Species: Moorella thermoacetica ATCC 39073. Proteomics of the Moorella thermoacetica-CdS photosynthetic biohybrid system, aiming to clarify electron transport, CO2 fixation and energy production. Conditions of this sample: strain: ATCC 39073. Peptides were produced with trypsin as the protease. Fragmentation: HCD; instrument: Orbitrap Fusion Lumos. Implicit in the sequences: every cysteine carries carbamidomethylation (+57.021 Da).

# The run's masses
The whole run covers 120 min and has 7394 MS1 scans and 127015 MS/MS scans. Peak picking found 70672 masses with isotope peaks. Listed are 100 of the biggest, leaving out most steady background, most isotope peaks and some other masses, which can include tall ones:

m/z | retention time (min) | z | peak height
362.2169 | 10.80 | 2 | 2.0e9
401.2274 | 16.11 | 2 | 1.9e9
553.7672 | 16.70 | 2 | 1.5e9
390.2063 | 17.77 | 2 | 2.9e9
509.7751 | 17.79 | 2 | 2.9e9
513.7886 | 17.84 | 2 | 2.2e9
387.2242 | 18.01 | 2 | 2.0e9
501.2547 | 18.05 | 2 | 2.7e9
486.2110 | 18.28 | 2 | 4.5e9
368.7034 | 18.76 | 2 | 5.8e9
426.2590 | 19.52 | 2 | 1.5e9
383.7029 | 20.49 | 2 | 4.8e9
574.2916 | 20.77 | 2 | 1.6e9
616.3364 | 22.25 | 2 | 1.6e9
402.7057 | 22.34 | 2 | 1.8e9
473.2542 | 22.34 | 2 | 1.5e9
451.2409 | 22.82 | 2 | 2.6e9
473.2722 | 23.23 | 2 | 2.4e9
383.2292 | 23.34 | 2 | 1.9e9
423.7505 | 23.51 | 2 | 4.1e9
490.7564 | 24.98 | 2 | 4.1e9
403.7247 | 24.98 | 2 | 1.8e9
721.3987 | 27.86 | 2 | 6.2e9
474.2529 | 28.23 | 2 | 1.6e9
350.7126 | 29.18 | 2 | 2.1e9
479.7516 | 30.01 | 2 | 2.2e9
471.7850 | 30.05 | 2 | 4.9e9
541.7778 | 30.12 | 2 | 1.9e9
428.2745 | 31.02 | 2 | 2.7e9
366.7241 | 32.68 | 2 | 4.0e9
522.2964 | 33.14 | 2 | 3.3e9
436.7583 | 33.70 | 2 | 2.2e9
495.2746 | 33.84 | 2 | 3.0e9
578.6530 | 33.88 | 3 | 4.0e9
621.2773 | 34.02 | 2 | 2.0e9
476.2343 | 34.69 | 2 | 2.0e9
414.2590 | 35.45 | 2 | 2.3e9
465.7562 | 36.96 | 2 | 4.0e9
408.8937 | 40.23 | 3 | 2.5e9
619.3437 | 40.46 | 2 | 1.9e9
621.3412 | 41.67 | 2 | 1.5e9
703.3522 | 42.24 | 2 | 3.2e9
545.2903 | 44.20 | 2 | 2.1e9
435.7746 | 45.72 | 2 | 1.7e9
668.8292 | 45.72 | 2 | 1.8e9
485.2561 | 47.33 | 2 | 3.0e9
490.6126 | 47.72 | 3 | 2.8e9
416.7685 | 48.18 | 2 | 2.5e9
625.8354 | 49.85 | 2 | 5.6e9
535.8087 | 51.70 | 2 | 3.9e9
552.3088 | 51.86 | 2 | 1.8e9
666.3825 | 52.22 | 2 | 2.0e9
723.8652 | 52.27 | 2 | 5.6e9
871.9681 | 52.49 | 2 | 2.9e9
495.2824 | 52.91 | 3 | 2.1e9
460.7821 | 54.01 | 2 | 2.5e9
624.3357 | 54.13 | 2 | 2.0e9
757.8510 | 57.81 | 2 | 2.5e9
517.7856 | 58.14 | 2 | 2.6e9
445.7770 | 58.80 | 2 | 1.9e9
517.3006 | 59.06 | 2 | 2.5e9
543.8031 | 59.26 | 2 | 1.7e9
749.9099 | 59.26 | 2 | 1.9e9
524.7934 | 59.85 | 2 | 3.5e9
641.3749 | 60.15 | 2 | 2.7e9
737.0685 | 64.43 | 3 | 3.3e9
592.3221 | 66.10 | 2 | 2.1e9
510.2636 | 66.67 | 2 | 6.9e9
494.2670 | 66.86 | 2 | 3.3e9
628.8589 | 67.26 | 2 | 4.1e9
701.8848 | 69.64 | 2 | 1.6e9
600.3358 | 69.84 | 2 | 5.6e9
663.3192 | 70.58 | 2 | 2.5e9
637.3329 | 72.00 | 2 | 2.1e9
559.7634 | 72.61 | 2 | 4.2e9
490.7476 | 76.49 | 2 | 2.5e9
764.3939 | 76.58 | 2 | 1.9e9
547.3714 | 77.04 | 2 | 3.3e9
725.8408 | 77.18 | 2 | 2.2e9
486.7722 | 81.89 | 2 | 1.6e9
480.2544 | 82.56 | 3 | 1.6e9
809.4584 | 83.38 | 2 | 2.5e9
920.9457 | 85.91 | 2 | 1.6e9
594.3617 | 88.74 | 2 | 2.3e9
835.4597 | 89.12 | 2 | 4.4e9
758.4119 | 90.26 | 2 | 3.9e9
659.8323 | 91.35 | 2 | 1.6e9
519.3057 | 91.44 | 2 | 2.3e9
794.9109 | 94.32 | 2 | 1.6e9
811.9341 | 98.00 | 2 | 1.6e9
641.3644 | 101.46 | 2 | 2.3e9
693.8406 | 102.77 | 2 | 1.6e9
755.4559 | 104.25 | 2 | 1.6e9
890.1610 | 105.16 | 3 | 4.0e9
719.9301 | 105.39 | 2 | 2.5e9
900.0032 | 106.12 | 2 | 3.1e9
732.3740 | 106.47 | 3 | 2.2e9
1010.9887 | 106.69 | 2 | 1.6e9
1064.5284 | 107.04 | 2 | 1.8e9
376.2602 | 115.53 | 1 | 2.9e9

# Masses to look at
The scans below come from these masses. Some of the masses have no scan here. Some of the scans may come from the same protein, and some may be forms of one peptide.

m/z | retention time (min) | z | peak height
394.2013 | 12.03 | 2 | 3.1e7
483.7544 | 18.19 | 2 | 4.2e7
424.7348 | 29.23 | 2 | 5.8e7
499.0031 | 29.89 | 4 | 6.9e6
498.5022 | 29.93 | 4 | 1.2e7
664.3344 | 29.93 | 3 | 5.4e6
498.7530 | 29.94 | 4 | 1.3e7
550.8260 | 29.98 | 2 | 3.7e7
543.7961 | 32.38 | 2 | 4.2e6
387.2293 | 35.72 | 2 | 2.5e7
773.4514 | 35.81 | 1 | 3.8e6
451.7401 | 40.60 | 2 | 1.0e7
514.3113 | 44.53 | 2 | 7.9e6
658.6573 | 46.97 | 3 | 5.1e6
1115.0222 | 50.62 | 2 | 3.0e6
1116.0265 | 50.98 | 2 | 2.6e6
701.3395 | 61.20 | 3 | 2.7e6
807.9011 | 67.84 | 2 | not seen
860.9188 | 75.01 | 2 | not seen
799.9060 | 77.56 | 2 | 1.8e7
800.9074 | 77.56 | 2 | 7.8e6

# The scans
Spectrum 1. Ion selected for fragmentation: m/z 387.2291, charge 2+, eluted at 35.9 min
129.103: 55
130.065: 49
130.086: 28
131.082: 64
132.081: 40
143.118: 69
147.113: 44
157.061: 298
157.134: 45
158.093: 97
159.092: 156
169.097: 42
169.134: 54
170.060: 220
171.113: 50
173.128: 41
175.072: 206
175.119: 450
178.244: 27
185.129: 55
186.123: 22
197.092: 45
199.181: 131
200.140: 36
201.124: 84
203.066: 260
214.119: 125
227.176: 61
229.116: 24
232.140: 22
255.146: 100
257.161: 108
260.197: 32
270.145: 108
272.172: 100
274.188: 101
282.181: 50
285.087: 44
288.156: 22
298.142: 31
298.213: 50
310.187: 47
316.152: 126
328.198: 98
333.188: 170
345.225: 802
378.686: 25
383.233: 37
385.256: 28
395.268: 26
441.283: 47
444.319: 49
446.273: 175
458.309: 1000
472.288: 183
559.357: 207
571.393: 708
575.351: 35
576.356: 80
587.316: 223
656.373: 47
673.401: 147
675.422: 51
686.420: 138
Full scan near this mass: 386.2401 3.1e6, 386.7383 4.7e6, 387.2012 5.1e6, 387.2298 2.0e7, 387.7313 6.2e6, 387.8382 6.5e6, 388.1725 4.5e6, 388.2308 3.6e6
Assigned peaks: 175.119: y1 +R; 274.188: y2 +V; 345.225: y3 +A; 458.309: y4 +L; 571.393: y5 +L; 686.420: y6 +D; 203.066: b2 +SD; 316.152: b3 +L; 158.093: y1-NH3; 257.161: y2-NH3; 328.198: y3-NH3; 441.283: y4-NH3; 298.142: b3-H2O; 175.072: a2; 288.156: a3; 143.118: int. AV-CO; 157.134: int. LA-CO; 171.113: int. AV; 185.129: int. LA; 199.181: int. LL-CO; 201.124: int. DL-CO; 227.176: int. LL; 229.116: int. DL; 298.213: int. LLA
ID: SDLLAVR
Estimated confidence: 0.99
Alternatives: none
Probably co-isolated: VNLLTGR, 2+, precursor 386.74. Ions: 214.119: b2; 232.140: y2; 333.188: y3; 446.273: y4; 559.357: y5; 673.401: y6

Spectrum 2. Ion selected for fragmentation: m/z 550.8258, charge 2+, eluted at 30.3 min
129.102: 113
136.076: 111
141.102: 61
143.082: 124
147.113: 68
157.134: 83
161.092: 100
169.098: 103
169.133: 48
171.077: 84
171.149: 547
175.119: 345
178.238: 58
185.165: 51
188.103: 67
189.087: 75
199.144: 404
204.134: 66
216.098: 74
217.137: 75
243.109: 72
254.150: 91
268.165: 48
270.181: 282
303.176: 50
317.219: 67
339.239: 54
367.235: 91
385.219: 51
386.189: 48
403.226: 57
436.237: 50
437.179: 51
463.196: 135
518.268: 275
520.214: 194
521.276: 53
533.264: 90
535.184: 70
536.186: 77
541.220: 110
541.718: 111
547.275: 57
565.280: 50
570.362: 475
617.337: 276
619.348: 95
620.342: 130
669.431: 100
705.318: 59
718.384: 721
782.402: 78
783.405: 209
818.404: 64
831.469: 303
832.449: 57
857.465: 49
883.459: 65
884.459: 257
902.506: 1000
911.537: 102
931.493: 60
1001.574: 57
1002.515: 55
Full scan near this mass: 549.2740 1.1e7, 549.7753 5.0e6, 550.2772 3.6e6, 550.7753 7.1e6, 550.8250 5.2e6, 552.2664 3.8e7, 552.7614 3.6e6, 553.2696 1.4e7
Assigned peaks: 175.119: y1 +R; 303.176: y3 +GA; 518.268: y5 +SQ; 617.337: y6 +V; 718.384: y7 +T; 831.469: y8 +L; 902.506: y9 +A; 1001.574: y10 +V; 199.144: b2 +VV; 270.181: b3 +A; 171.149: a2; 188.103: int. SQ-CO; 216.098: int. SQ
ID: VVALTVSQGAR
Estimated confidence: 0.99
Alternatives: none

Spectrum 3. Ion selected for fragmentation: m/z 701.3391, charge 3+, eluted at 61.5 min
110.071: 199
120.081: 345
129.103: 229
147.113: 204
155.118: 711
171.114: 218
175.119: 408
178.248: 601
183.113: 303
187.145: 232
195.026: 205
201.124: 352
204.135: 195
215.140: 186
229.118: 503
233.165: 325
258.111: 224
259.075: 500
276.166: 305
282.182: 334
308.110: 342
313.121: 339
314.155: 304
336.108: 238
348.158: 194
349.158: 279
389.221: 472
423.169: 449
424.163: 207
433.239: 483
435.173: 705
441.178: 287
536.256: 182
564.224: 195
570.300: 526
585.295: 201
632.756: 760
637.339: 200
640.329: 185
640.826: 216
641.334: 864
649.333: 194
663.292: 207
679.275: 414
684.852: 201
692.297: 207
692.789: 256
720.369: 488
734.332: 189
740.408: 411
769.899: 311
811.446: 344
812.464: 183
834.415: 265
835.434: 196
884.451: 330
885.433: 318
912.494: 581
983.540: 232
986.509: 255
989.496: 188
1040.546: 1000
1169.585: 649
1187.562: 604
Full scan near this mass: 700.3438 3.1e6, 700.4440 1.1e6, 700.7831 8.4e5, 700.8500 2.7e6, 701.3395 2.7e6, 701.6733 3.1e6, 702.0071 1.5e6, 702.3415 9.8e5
Assigned peaks: -
ID: unassigned

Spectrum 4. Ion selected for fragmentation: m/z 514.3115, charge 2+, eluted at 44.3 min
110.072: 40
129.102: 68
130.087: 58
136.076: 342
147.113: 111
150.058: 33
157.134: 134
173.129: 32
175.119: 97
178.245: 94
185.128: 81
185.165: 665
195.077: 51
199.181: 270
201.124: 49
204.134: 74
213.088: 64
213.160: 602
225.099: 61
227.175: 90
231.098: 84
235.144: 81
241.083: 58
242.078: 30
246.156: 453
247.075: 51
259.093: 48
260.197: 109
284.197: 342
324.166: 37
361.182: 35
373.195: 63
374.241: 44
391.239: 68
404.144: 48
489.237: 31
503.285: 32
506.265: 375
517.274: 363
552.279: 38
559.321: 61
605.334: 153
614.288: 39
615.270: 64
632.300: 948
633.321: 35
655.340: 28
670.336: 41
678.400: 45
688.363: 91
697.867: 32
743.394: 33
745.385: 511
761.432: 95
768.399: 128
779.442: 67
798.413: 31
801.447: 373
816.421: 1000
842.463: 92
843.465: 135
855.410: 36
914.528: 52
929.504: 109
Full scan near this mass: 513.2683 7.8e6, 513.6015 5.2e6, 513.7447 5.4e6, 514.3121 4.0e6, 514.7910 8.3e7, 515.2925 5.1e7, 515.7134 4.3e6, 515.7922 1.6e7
Assigned peaks: 147.113: y1 +K; 260.197: y2 +L; 374.241: y3 +N; 559.321: y5 +NA; 688.363: y6 +E; 801.447: y7 +L; 914.528: y8 +I; 227.175: b2 +LI; 129.102: y1-H2O; 130.087: y1-NH3; 199.181: a2
ID: LILENANLK
Estimated confidence: 0.90
Alternatives: none
Probably co-isolated: VLALDGVDAR, 2+, precursor 514.79. Ions: 175.119: y1; 213.160: b2; 246.156: y2; 284.197: b3; 361.182: y3; 517.274: y5; 632.300: y6; 745.385: y7; 816.421: y8; 929.504: y9

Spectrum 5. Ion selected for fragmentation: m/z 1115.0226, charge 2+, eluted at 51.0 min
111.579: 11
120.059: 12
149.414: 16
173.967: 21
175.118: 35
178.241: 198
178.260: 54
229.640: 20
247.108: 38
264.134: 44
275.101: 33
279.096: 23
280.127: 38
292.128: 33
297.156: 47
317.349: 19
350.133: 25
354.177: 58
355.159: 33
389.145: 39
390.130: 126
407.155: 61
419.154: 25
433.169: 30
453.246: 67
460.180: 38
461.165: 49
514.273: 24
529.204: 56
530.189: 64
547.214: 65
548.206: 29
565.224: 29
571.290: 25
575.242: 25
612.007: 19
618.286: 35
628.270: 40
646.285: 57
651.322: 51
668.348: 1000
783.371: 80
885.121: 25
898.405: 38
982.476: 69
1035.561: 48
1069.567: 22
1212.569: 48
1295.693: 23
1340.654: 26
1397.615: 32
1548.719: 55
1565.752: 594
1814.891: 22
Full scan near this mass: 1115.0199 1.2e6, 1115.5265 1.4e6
Assigned peaks: 175.118: y1 +R; 514.273: y4 +PNQ; 571.290: y5 +G; 668.348: y6 +P; 783.371: y7 +D; 982.476: y9 +AQ; 1212.569: y11 +VM; 1340.654: y12 +Q; 1565.752: y15 +PAG; 292.128: b2 +QY; 407.155: b3 +D; 565.224: b5 +AS; 651.322: y6-NH3; 1548.719: y15-NH3; 275.101: b2-NH3; 389.145: b3-H2O; 390.130: b3-NH3; 460.180: b4-H2O; 461.165: b4-NH3; 547.214: b5-H2O; 548.206: b5-NH3; 646.285: b6-H2O; 264.134: a2; 279.096: int. YD; 350.133: int. YDA; 354.177: int. PAGQ; 453.246: int. PAGQV
ID: QYDASVPAGQVMAQDPGPNQR
Estimated confidence: 0.99
Alternatives: none

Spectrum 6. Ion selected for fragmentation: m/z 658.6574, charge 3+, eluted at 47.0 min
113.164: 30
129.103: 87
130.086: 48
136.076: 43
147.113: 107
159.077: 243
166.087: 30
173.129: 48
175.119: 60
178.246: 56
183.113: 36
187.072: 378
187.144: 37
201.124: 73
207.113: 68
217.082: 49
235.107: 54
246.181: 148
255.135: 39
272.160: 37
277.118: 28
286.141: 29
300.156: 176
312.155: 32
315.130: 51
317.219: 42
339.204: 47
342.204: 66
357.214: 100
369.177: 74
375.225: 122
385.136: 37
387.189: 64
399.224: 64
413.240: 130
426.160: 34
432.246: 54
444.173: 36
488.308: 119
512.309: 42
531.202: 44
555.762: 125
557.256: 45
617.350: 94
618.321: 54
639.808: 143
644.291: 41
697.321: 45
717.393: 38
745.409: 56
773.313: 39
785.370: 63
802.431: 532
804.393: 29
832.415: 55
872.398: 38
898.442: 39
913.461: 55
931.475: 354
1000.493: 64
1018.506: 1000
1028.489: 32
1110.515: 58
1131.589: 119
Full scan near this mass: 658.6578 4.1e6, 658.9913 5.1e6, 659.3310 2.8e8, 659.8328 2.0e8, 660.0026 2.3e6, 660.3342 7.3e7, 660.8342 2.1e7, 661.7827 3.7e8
Assigned peaks: 175.119: y1 +R; 898.442: y7; 1110.515: y9 +PD; 555.762: y9++; 639.808: y11++ +PA; 697.321: y12++ +D; 804.393: y14++ +TI; 183.113: a2
ID: (pyro)-QVGVTIDPAPDDKDHEVR
Estimated confidence: 0.90
Alternatives: none
Probably co-isolated: DALSEGQEIEVK, 2+, precursor 659.33. Ions: 147.113: y1; 187.072: b2; 246.181: y2; 300.156: b3; 375.225: y3; 387.189: b4; 488.308: y4; 617.350: y5; 745.409: y6; 802.431: y7; 931.475: y8; 1018.506: y9; 1131.589: y10

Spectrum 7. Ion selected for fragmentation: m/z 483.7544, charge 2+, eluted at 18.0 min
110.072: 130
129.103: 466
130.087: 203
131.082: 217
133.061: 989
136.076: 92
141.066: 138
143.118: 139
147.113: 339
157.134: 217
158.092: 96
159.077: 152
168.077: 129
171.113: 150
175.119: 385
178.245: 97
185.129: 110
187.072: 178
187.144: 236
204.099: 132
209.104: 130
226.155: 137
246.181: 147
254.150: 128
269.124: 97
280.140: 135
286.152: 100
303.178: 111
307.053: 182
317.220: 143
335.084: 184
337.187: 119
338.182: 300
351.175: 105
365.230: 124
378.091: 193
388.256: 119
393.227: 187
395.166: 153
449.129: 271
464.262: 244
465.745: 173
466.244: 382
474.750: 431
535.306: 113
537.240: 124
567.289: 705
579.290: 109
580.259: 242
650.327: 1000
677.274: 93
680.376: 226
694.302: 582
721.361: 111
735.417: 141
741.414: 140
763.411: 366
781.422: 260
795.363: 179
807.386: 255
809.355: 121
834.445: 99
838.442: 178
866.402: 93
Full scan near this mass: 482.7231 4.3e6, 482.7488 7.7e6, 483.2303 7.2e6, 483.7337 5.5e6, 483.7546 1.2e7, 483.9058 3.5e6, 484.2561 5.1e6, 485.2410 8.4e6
Assigned peaks: 175.119: y1 +R; 303.178: y2 +Q; 466.244: y3 +Y; 567.289: y4 +T; 680.376: y5 +L; 781.422: y6 +T; 838.442: y7 +G; 286.152: y2-NH3; 763.411: y6-H2O; 168.077: b2-H2O; 269.124: b3-H2O; 158.092: a2; 474.750: precursor-H2O++; 136.076: Y immonium
ID: QGTLTYQR
Estimated confidence: 0.99
Alternatives: none

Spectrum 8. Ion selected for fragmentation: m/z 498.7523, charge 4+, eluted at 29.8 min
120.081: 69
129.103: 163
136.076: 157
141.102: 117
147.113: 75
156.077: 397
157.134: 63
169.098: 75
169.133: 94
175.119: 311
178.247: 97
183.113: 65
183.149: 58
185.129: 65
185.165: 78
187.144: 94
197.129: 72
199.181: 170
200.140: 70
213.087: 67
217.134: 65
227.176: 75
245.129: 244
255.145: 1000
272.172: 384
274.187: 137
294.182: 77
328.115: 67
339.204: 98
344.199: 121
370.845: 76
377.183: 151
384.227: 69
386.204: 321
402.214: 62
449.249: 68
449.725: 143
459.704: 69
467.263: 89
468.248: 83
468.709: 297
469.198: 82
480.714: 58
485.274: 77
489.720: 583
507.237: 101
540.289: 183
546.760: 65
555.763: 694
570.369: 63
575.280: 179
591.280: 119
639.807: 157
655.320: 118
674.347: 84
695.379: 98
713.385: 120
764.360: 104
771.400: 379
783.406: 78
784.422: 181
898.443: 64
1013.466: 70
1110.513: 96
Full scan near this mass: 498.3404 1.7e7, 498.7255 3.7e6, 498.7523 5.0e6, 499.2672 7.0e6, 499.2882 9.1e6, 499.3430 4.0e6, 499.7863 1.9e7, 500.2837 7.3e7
Assigned peaks: 175.119: y1 +R; 274.187: y2 +V; 540.289: y4 +HE; 655.320: y5 +D; 783.406: y6 +K; 898.443: y7 +D; 449.725: y7++; 1013.466: y8 +D; 507.237: y8++; 1110.513: y9 +P; 555.763: y9++; 370.845: y9+++; 591.280: y10++ +A; 639.807: y11++ +P; 384.227: b4; 485.274: b5 +T; 713.385: b7 +ID; 386.204: y3-NH3; 546.760: y9-H2O++; 467.263: b5-H2O; 468.248: b5-NH3; 695.379: b7-H2O; 200.140: a2; 328.115: int. PDD
ID: QVGVTIDPAPDDKDHEVR via the M+1 peak
Estimated confidence: 0.99
Alternatives: none

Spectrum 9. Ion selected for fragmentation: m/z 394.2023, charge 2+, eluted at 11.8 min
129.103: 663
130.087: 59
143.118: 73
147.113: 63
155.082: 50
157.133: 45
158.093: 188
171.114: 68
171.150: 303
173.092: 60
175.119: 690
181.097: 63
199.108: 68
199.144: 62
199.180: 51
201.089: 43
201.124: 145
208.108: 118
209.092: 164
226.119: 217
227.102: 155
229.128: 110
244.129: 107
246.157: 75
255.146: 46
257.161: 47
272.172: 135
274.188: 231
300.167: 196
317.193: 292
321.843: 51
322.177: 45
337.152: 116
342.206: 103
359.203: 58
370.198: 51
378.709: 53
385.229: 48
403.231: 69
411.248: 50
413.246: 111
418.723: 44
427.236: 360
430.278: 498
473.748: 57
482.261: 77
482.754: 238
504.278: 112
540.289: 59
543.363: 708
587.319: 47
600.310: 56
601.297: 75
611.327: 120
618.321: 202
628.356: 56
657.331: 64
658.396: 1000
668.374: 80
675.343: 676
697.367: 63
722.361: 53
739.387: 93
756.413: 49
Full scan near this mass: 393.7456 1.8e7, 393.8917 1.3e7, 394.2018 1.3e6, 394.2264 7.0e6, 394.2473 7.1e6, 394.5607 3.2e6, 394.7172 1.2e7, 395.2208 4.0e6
Assigned peaks: 175.119: y1 +R; 274.188: y2 +V; 403.231: y3 +E; 504.278: y4 +T; 227.102: b2 +PE; 158.093: y1-NH3; 257.161: y2-NH3; 244.129: y4-NH3++; 209.092: b2-H2O; 199.108: a2
ID: PEGTEVR
Estimated confidence: 0.98
Alternatives: none

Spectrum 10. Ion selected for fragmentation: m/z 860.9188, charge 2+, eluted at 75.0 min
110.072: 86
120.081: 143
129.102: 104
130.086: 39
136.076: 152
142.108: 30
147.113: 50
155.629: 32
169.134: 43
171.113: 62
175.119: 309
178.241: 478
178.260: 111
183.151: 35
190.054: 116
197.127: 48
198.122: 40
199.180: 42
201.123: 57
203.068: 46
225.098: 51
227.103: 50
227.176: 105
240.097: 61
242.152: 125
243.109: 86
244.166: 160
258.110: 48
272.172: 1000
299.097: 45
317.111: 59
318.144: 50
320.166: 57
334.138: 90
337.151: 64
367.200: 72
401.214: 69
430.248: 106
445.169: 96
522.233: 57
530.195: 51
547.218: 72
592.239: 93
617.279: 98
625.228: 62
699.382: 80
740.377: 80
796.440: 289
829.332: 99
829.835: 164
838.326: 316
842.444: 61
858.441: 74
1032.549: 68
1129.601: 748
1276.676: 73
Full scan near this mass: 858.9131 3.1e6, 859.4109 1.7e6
Assigned peaks: 175.119: y1 +R; 272.172: y2 +P; 699.382: y6; 1032.549: y9 +GYI; 1129.601: y10 +P; 1276.676: y11 +F; 203.068: b2 +SD; 317.111: b3 +N; 445.169: b4 +Q; 592.239: b5 +F; 299.097: b3-H2O; 199.180: int. II-CO; 227.176: int. II; 243.109: int. NQ; 318.144: int. PGY; 120.081: F immonium; 136.076: Y immonium
ID: SDNQFPGYIIAQDPR
Estimated confidence: 0.99
Alternatives: none

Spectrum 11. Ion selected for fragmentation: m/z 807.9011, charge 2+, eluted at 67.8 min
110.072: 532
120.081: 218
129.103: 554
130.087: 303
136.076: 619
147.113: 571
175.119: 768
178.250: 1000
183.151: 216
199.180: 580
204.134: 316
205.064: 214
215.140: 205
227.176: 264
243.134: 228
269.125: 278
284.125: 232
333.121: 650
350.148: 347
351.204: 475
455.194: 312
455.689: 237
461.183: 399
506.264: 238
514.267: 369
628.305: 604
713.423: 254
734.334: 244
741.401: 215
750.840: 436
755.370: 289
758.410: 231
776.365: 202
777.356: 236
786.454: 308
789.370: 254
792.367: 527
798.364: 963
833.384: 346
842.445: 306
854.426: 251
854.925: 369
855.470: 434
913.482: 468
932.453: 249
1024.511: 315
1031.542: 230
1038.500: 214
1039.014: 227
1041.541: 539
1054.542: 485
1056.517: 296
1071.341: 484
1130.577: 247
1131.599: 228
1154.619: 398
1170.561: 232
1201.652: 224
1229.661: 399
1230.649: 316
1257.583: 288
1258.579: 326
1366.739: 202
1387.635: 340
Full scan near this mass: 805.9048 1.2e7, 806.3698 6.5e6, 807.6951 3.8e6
Assigned peaks: 147.113: y1 +K; 204.134: y2 +G; 351.204: y3 +F; 514.267: y4 +Y; 628.305: y5 +N; 741.401: y6 +I; 842.445: y7 +T; 913.482: y8 +A; 1041.541: y9 +Q; 1154.619: y10 +I; 205.064: b2 +M(ox)G; 333.121: b3 +Q; 461.183: b4 +Q; 129.103: y1-H2O; 130.087: y1-NH3; 1024.511: y9-NH3; 269.125: b3-CH4SO; 120.081: F immonium; 136.076: Y immonium
ID: M(ox)GQQIQATINYFGK
Estimated confidence: 0.99
Alternatives: none

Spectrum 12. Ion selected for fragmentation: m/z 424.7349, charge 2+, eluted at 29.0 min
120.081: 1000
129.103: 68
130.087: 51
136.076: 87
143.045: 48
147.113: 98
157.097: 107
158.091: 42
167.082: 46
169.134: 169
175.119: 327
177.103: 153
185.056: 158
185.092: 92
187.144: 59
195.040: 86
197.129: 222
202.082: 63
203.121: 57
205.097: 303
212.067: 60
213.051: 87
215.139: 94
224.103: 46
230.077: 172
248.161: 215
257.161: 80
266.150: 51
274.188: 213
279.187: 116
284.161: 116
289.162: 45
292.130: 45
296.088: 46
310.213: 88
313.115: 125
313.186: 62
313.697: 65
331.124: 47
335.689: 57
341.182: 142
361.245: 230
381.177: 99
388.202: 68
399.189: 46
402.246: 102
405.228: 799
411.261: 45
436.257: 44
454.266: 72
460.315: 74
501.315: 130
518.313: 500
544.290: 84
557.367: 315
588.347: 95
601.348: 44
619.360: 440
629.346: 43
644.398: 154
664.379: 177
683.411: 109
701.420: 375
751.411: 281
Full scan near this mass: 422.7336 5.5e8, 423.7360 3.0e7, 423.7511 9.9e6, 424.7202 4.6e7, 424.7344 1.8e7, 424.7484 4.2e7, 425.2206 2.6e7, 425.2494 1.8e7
Assigned peaks: 175.119: y1 +R; 289.162: y3 +GG; 402.246: y4 +L; 501.315: y5 +V; 664.379: y6 +Y; 751.411: y7 +S; 185.092: b2 +PS; 158.091: y1-NH3; 167.082: b2-H2O; 157.097: a2; 136.076: Y immonium
ID: PSYVLGGR
Estimated confidence: 0.90
Alternatives: none
Probably co-isolated: FGSPVITK, 2+, precursor 424.75. Ions: 147.113: y1; 205.097: b2; 248.161: y2; 292.130: b3; 361.245: y3; 460.315: y4; 557.367: y5; 644.398: y6; 701.420: y7

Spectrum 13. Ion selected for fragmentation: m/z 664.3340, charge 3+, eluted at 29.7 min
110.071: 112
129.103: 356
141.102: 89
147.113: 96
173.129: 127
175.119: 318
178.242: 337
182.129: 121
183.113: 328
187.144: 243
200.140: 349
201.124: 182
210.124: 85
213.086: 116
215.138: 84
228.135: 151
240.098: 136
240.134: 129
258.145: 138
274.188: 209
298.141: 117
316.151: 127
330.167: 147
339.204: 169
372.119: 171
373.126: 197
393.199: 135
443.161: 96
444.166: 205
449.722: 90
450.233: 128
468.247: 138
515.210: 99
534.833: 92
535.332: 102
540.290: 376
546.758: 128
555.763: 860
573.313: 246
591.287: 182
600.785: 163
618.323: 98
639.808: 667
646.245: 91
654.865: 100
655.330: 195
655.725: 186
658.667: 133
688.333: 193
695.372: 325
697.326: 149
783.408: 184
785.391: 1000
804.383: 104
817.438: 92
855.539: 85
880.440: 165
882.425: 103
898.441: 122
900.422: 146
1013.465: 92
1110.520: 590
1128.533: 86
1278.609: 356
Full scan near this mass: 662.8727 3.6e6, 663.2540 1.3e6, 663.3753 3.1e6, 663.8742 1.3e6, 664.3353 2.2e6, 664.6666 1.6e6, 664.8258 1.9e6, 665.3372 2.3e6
Against scan 6, the neutral mass is about 17.03 Da heavier. The peaks in common include scan 6's y1, y7, y9, y9++, y11++, y12++ and y14++.
Assigned peaks: 175.119: y1 +R; 274.188: y2 +V; 540.290: y4 +HE; 783.408: y6 +KD; 898.441: y7 +D; 449.722: y7++; 1013.465: y8 +D; 1110.520: y9 +P; 555.763: y9++; 591.287: y10++ +A; 1278.609: y11 +P; 639.808: y11++; 697.326: y12++ +D; 804.383: y14++ +TI; 882.425: y16++ +GV; 228.135: b2 +QV; 546.758: y9-H2O++; 210.124: b2-H2O; 468.247: b5-NH3; 695.372: b7-H2O; 900.422: b17-NH3++; 200.140: a2; 173.129: int. VT-CO; 183.113: int. VT-H2O; 187.144: int. TI-CO; 201.124: int. VT; 213.086: int. DP; 215.138: int. TI; 240.134: int. GVT-H2O; 258.145: int. GVT; 330.167: int. TID; 110.071: H immonium
ID: QVGVTIDPAPDDKDHEVR
Estimated confidence: 0.99
Alternatives: none

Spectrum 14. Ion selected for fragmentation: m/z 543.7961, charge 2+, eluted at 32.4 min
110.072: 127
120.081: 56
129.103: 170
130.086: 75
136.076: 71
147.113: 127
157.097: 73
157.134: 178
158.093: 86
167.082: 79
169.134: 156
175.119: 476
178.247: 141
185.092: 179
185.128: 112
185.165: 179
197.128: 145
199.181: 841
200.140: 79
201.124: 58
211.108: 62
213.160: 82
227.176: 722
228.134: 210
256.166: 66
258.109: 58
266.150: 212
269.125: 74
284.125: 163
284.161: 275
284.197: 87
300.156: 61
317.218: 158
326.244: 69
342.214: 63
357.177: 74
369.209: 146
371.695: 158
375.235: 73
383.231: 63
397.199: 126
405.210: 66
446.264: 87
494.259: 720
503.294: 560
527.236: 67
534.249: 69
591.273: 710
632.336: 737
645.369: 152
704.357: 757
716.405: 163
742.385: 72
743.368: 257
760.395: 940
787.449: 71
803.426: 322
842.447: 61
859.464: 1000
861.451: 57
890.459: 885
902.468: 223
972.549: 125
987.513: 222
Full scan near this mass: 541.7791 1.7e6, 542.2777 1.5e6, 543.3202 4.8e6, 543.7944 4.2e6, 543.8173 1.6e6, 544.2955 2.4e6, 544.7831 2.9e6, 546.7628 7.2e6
Assigned peaks: 175.119: y1 +R; 405.210: y3 +TE; 534.249: y4 +E; 591.273: y5 +G; 704.357: y6 +I; 803.426: y7 +V; 890.459: y8 +S; 987.513: y9 +P; 494.259: y9++; 197.128: b2 +VP; 284.161: b3 +S; 383.231: b4 +V; 158.093: y1-NH3; 266.150: b3-H2O; 169.134: a2; 256.166: a3; 300.156: int. IGE
ID: VPSVIGETER
Estimated confidence: 0.99
Alternatives: none
Probably co-isolated: LLVQEGATVR, 2+, precursor 543.32. Ions: 227.176: b2; 326.244: b3; 375.235: y3; 503.294: y5; 632.336: y6; 760.395: y7; 859.464: y8; 972.549: y9

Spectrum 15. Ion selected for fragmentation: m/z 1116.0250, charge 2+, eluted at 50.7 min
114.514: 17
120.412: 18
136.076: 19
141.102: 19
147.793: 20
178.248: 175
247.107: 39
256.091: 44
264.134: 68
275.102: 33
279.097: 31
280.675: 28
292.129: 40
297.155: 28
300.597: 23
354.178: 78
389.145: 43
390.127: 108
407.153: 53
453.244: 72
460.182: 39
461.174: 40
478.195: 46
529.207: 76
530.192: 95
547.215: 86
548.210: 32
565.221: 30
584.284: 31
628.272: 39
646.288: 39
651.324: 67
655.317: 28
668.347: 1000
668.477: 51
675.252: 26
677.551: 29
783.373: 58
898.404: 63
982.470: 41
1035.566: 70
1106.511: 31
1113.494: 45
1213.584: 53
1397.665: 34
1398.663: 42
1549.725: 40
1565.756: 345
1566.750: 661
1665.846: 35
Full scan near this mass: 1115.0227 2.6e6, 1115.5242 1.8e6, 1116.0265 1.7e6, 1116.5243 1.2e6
Assigned peaks: 668.347: y6; 783.373: y7 +D; 982.470: y9 +AQ; 1113.494: y10 +M; 1397.665: y13 +GQV; 1565.756: y15 +PA; 292.129: b2 +QY; 407.153: b3 +D; 478.195: b4 +A; 565.221: b5 +S; 651.324: y6-NH3; 275.102: b2-NH3; 389.145: b3-H2O; 390.127: b3-NH3; 460.182: b4-H2O; 461.174: b4-NH3; 547.215: b5-H2O; 646.288: b6-H2O; 264.134: a2; 1106.511: precursor-NH3++; 279.097: int. YD; 354.178: int. PAGQ; 453.244: int. PAGQV; 584.284: int. PAGQVM; 136.076: Y immonium; 1398.663: y13 isotope; 1566.750: y15 isotope
ID: QYDASVPAGQVMAQDPGPNQR via the M+2 peak
Estimated confidence: 0.98
Alternatives: none

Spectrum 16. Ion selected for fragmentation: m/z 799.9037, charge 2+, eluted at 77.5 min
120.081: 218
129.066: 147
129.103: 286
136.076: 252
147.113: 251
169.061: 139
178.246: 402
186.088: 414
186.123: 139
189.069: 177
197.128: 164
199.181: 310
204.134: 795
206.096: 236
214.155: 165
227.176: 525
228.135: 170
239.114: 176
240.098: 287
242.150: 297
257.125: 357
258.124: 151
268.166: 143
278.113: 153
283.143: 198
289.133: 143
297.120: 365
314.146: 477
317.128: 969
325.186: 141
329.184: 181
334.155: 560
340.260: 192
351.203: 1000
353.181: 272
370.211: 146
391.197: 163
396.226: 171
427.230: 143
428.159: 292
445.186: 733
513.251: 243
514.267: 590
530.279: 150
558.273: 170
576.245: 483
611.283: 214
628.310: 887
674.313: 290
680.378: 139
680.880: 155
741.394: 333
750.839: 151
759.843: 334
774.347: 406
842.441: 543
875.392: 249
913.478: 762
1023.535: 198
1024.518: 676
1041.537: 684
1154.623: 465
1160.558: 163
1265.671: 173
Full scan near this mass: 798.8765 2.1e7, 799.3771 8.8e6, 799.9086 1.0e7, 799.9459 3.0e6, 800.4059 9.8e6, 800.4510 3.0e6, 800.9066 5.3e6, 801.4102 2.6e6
Against scan 11, this peptide measures about 15.99 Da lighter. Recurring here: scan 11's y3, y4, y5, y6, y7, y8, y9 and y10. Moved by the same mass: that scan's b2 to 189.069, b3 to 317.128, b4 to 445.186.
Assigned peaks: 147.113: y1 +K; 204.134: y2 +G; 351.203: y3 +F; 514.267: y4 +Y; 628.310: y5 +N; 741.394: y6 +I; 842.441: y7 +T; 913.478: y8 +A; 1041.537: y9 +Q; 1154.623: y10 +I; 189.069: b2 +MG; 317.128: b3 +Q; 445.186: b4 +Q; 558.273: b5 +I; 129.103: y1-H2O; 186.123: y2-H2O; 611.283: y5-NH3; 1023.535: y9-H2O; 1024.518: y9-NH3; 428.159: b4-NH3; 289.133: a3; 530.279: a5; 186.088: int. GQ; 214.155: int. QI-CO; 228.135: int. IN; 242.150: int. QI; 257.125: int. QQ; 278.113: int. NY; 314.146: int. GQQ; 329.184: int. TIN; 370.211: int. QQI; 391.197: int. INY; 427.230: int. GQQI; 120.081: F immonium; 136.076: Y immonium
ID: MGQQIQATINYFGK
Estimated confidence: 0.99
Alternatives: none

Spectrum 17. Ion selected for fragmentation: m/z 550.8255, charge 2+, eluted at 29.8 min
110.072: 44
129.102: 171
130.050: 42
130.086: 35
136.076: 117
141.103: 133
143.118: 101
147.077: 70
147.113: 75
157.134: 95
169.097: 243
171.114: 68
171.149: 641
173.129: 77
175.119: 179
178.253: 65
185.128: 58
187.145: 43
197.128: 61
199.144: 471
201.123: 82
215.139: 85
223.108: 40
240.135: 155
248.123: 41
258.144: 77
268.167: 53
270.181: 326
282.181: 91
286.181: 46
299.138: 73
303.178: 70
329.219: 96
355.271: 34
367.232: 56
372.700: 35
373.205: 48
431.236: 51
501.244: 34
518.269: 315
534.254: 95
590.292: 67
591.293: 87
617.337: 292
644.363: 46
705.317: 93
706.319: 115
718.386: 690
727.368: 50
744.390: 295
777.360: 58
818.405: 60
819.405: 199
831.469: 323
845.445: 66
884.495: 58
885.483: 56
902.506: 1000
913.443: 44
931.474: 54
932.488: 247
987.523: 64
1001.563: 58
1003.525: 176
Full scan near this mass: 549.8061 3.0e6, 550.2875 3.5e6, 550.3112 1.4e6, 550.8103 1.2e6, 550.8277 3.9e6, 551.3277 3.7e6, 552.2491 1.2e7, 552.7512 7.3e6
The same precursor as scan 2 and at about the same time. The peaks in common include that scan's b3, y1, y3, y5, y6, y7, y8 and y9.
Assigned peaks: 175.119: y1 +R; 303.178: y3 +GA; 431.236: y4 +Q; 518.269: y5 +S; 617.337: y6 +V; 718.386: y7 +T; 831.469: y8 +L; 902.506: y9 +A; 199.144: b2 +VV; 270.181: b3 +A; 501.244: y5-NH3; 884.495: y9-H2O; 885.483: y9-NH3; 171.149: a2; 143.118: int. VA-CO; 157.134: int. AL-CO; 171.114: int. VA; 173.129: int. TV-CO; 185.128: int. AL; 187.145: int. LT-CO; 197.128: int. LT-H2O; 201.123: int. TV; 215.139: int. LT
ID: VVALTVSQGAR
Estimated confidence: 0.99
Alternatives: none

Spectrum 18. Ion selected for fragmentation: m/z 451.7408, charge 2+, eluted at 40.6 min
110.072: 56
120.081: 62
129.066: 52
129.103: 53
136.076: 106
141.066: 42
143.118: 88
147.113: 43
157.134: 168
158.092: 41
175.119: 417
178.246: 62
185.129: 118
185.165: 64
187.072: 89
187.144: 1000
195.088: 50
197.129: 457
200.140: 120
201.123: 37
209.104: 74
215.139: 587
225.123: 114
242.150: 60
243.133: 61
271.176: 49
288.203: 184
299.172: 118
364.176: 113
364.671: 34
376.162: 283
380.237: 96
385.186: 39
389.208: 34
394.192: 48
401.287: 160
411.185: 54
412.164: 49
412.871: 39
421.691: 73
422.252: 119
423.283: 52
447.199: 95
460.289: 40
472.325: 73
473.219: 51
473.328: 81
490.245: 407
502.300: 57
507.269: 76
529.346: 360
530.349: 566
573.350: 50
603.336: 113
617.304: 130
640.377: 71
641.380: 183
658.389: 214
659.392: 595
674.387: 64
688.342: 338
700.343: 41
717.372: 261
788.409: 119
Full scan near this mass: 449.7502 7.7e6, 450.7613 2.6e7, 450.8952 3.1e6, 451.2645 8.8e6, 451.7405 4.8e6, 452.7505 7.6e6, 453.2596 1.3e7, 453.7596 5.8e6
Assigned peaks: -
ID: no reliable match

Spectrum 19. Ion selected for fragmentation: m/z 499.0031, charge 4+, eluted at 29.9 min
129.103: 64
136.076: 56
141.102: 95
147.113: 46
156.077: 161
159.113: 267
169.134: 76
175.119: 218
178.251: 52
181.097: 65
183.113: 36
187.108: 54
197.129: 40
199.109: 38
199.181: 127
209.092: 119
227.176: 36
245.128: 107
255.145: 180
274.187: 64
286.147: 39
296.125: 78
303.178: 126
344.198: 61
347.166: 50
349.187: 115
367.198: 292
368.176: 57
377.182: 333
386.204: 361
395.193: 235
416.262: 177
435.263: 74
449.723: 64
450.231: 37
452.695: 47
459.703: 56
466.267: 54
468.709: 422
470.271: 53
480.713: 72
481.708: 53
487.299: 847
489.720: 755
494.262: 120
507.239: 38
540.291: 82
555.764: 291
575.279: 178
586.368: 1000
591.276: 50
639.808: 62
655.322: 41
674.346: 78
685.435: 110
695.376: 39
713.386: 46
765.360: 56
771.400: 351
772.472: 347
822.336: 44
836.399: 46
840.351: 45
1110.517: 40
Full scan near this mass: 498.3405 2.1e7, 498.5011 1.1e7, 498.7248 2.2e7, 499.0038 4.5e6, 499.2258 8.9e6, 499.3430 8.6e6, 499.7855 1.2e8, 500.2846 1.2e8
Assigned peaks: 175.119: y1 +R; 274.187: y2 +V; 540.291: y4 +HE; 655.322: y5 +D; 449.723: y7++ +DK; 507.239: y8++ +D; 1110.517: y9 +P; 555.764: y9++; 591.276: y10++ +A; 639.808: y11++ +P; 713.386: b7; 386.204: y3-NH3; 367.198: b4-NH3; 695.376: b7-H2O
ID: QVGVTIDPAPDDKDHEVR via the M+2 peak
Estimated confidence: 0.99
Alternatives: none

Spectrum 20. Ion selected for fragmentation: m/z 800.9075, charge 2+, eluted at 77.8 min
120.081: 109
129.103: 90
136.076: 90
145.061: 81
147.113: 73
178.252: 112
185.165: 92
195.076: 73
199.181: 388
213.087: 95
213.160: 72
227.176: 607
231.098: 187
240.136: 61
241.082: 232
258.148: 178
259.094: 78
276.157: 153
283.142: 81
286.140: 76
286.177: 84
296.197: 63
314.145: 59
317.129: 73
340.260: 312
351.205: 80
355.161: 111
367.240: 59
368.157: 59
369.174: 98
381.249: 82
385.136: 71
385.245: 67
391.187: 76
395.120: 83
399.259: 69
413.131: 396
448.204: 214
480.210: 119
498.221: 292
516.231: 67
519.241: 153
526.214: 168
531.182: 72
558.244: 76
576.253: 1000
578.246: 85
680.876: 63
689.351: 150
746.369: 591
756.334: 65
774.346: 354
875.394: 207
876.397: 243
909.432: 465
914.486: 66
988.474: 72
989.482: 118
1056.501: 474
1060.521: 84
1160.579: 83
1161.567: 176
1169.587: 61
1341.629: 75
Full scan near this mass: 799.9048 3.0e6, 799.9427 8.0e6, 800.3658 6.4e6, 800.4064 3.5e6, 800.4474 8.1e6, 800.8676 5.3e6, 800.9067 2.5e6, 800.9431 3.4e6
Assigned peaks: -
ID: unknown

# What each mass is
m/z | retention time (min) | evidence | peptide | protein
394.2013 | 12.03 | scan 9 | PEGTEVR | non-specific serine/threonine protein kinase (Q2RK10)
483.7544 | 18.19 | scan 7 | QGTLTYQR | non-specific serine/threonine protein kinase (Q2RK10)
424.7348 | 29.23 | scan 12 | PSYVLGGR | -
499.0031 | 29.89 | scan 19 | QVGVTIDPAPDDKDHEVR via the M+2 peak | non-specific serine/threonine protein kinase (Q2RK10)
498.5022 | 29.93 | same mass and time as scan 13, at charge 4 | QVGVTIDPAPDDKDHEVR | non-specific serine/threonine protein kinase (Q2RK10)
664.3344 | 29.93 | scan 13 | QVGVTIDPAPDDKDHEVR | non-specific serine/threonine protein kinase (Q2RK10)
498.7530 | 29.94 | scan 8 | QVGVTIDPAPDDKDHEVR via the M+1 peak | non-specific serine/threonine protein kinase (Q2RK10)
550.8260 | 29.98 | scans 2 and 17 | VVALTVSQGAR | non-specific serine/threonine protein kinase (Q2RK10)
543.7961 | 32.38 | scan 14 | VPSVIGETER | non-specific serine/threonine protein kinase (Q2RK10)
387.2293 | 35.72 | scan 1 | SDLLAVR | non-specific serine/threonine protein kinase (Q2RK10)
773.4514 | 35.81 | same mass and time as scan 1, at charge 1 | SDLLAVR | non-specific serine/threonine protein kinase (Q2RK10)
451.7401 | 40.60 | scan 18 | unknown | -
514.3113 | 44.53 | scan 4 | LILENANLK | non-specific serine/threonine protein kinase (Q2RK10)
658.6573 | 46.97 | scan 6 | (pyro)-QVGVTIDPAPDDKDHEVR | non-specific serine/threonine protein kinase (Q2RK10)
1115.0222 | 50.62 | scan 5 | QYDASVPAGQVMAQDPGPNQR | non-specific serine/threonine protein kinase (Q2RK10)
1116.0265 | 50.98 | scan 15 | QYDASVPAGQVMAQDPGPNQR via the M+2 peak | non-specific serine/threonine protein kinase (Q2RK10)
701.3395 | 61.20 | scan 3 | unknown | -
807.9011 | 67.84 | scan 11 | M(ox)GQQIQATINYFGK | non-specific serine/threonine protein kinase (Q2RK10)
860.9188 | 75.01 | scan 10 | SDNQFPGYIIAQDPR | non-specific serine/threonine protein kinase (Q2RK10)
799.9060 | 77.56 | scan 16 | MGQQIQATINYFGK | non-specific serine/threonine protein kinase (Q2RK10)
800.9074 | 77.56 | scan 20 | unknown | -

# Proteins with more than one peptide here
- Scans 1, 2, 4, 5, 6, 7, 8, 9, 10, 11, 13, 14, 15, 16, 17 and 19: 10 peptides of non-specific serine/threonine protein kinase (Moth_0912, Q2RK10). These scans cover residues 264-270, 365-385, 391-401, 405-414, 418-426, 456-462, 498-520, 545-562 and 581-594 of its 612 residues.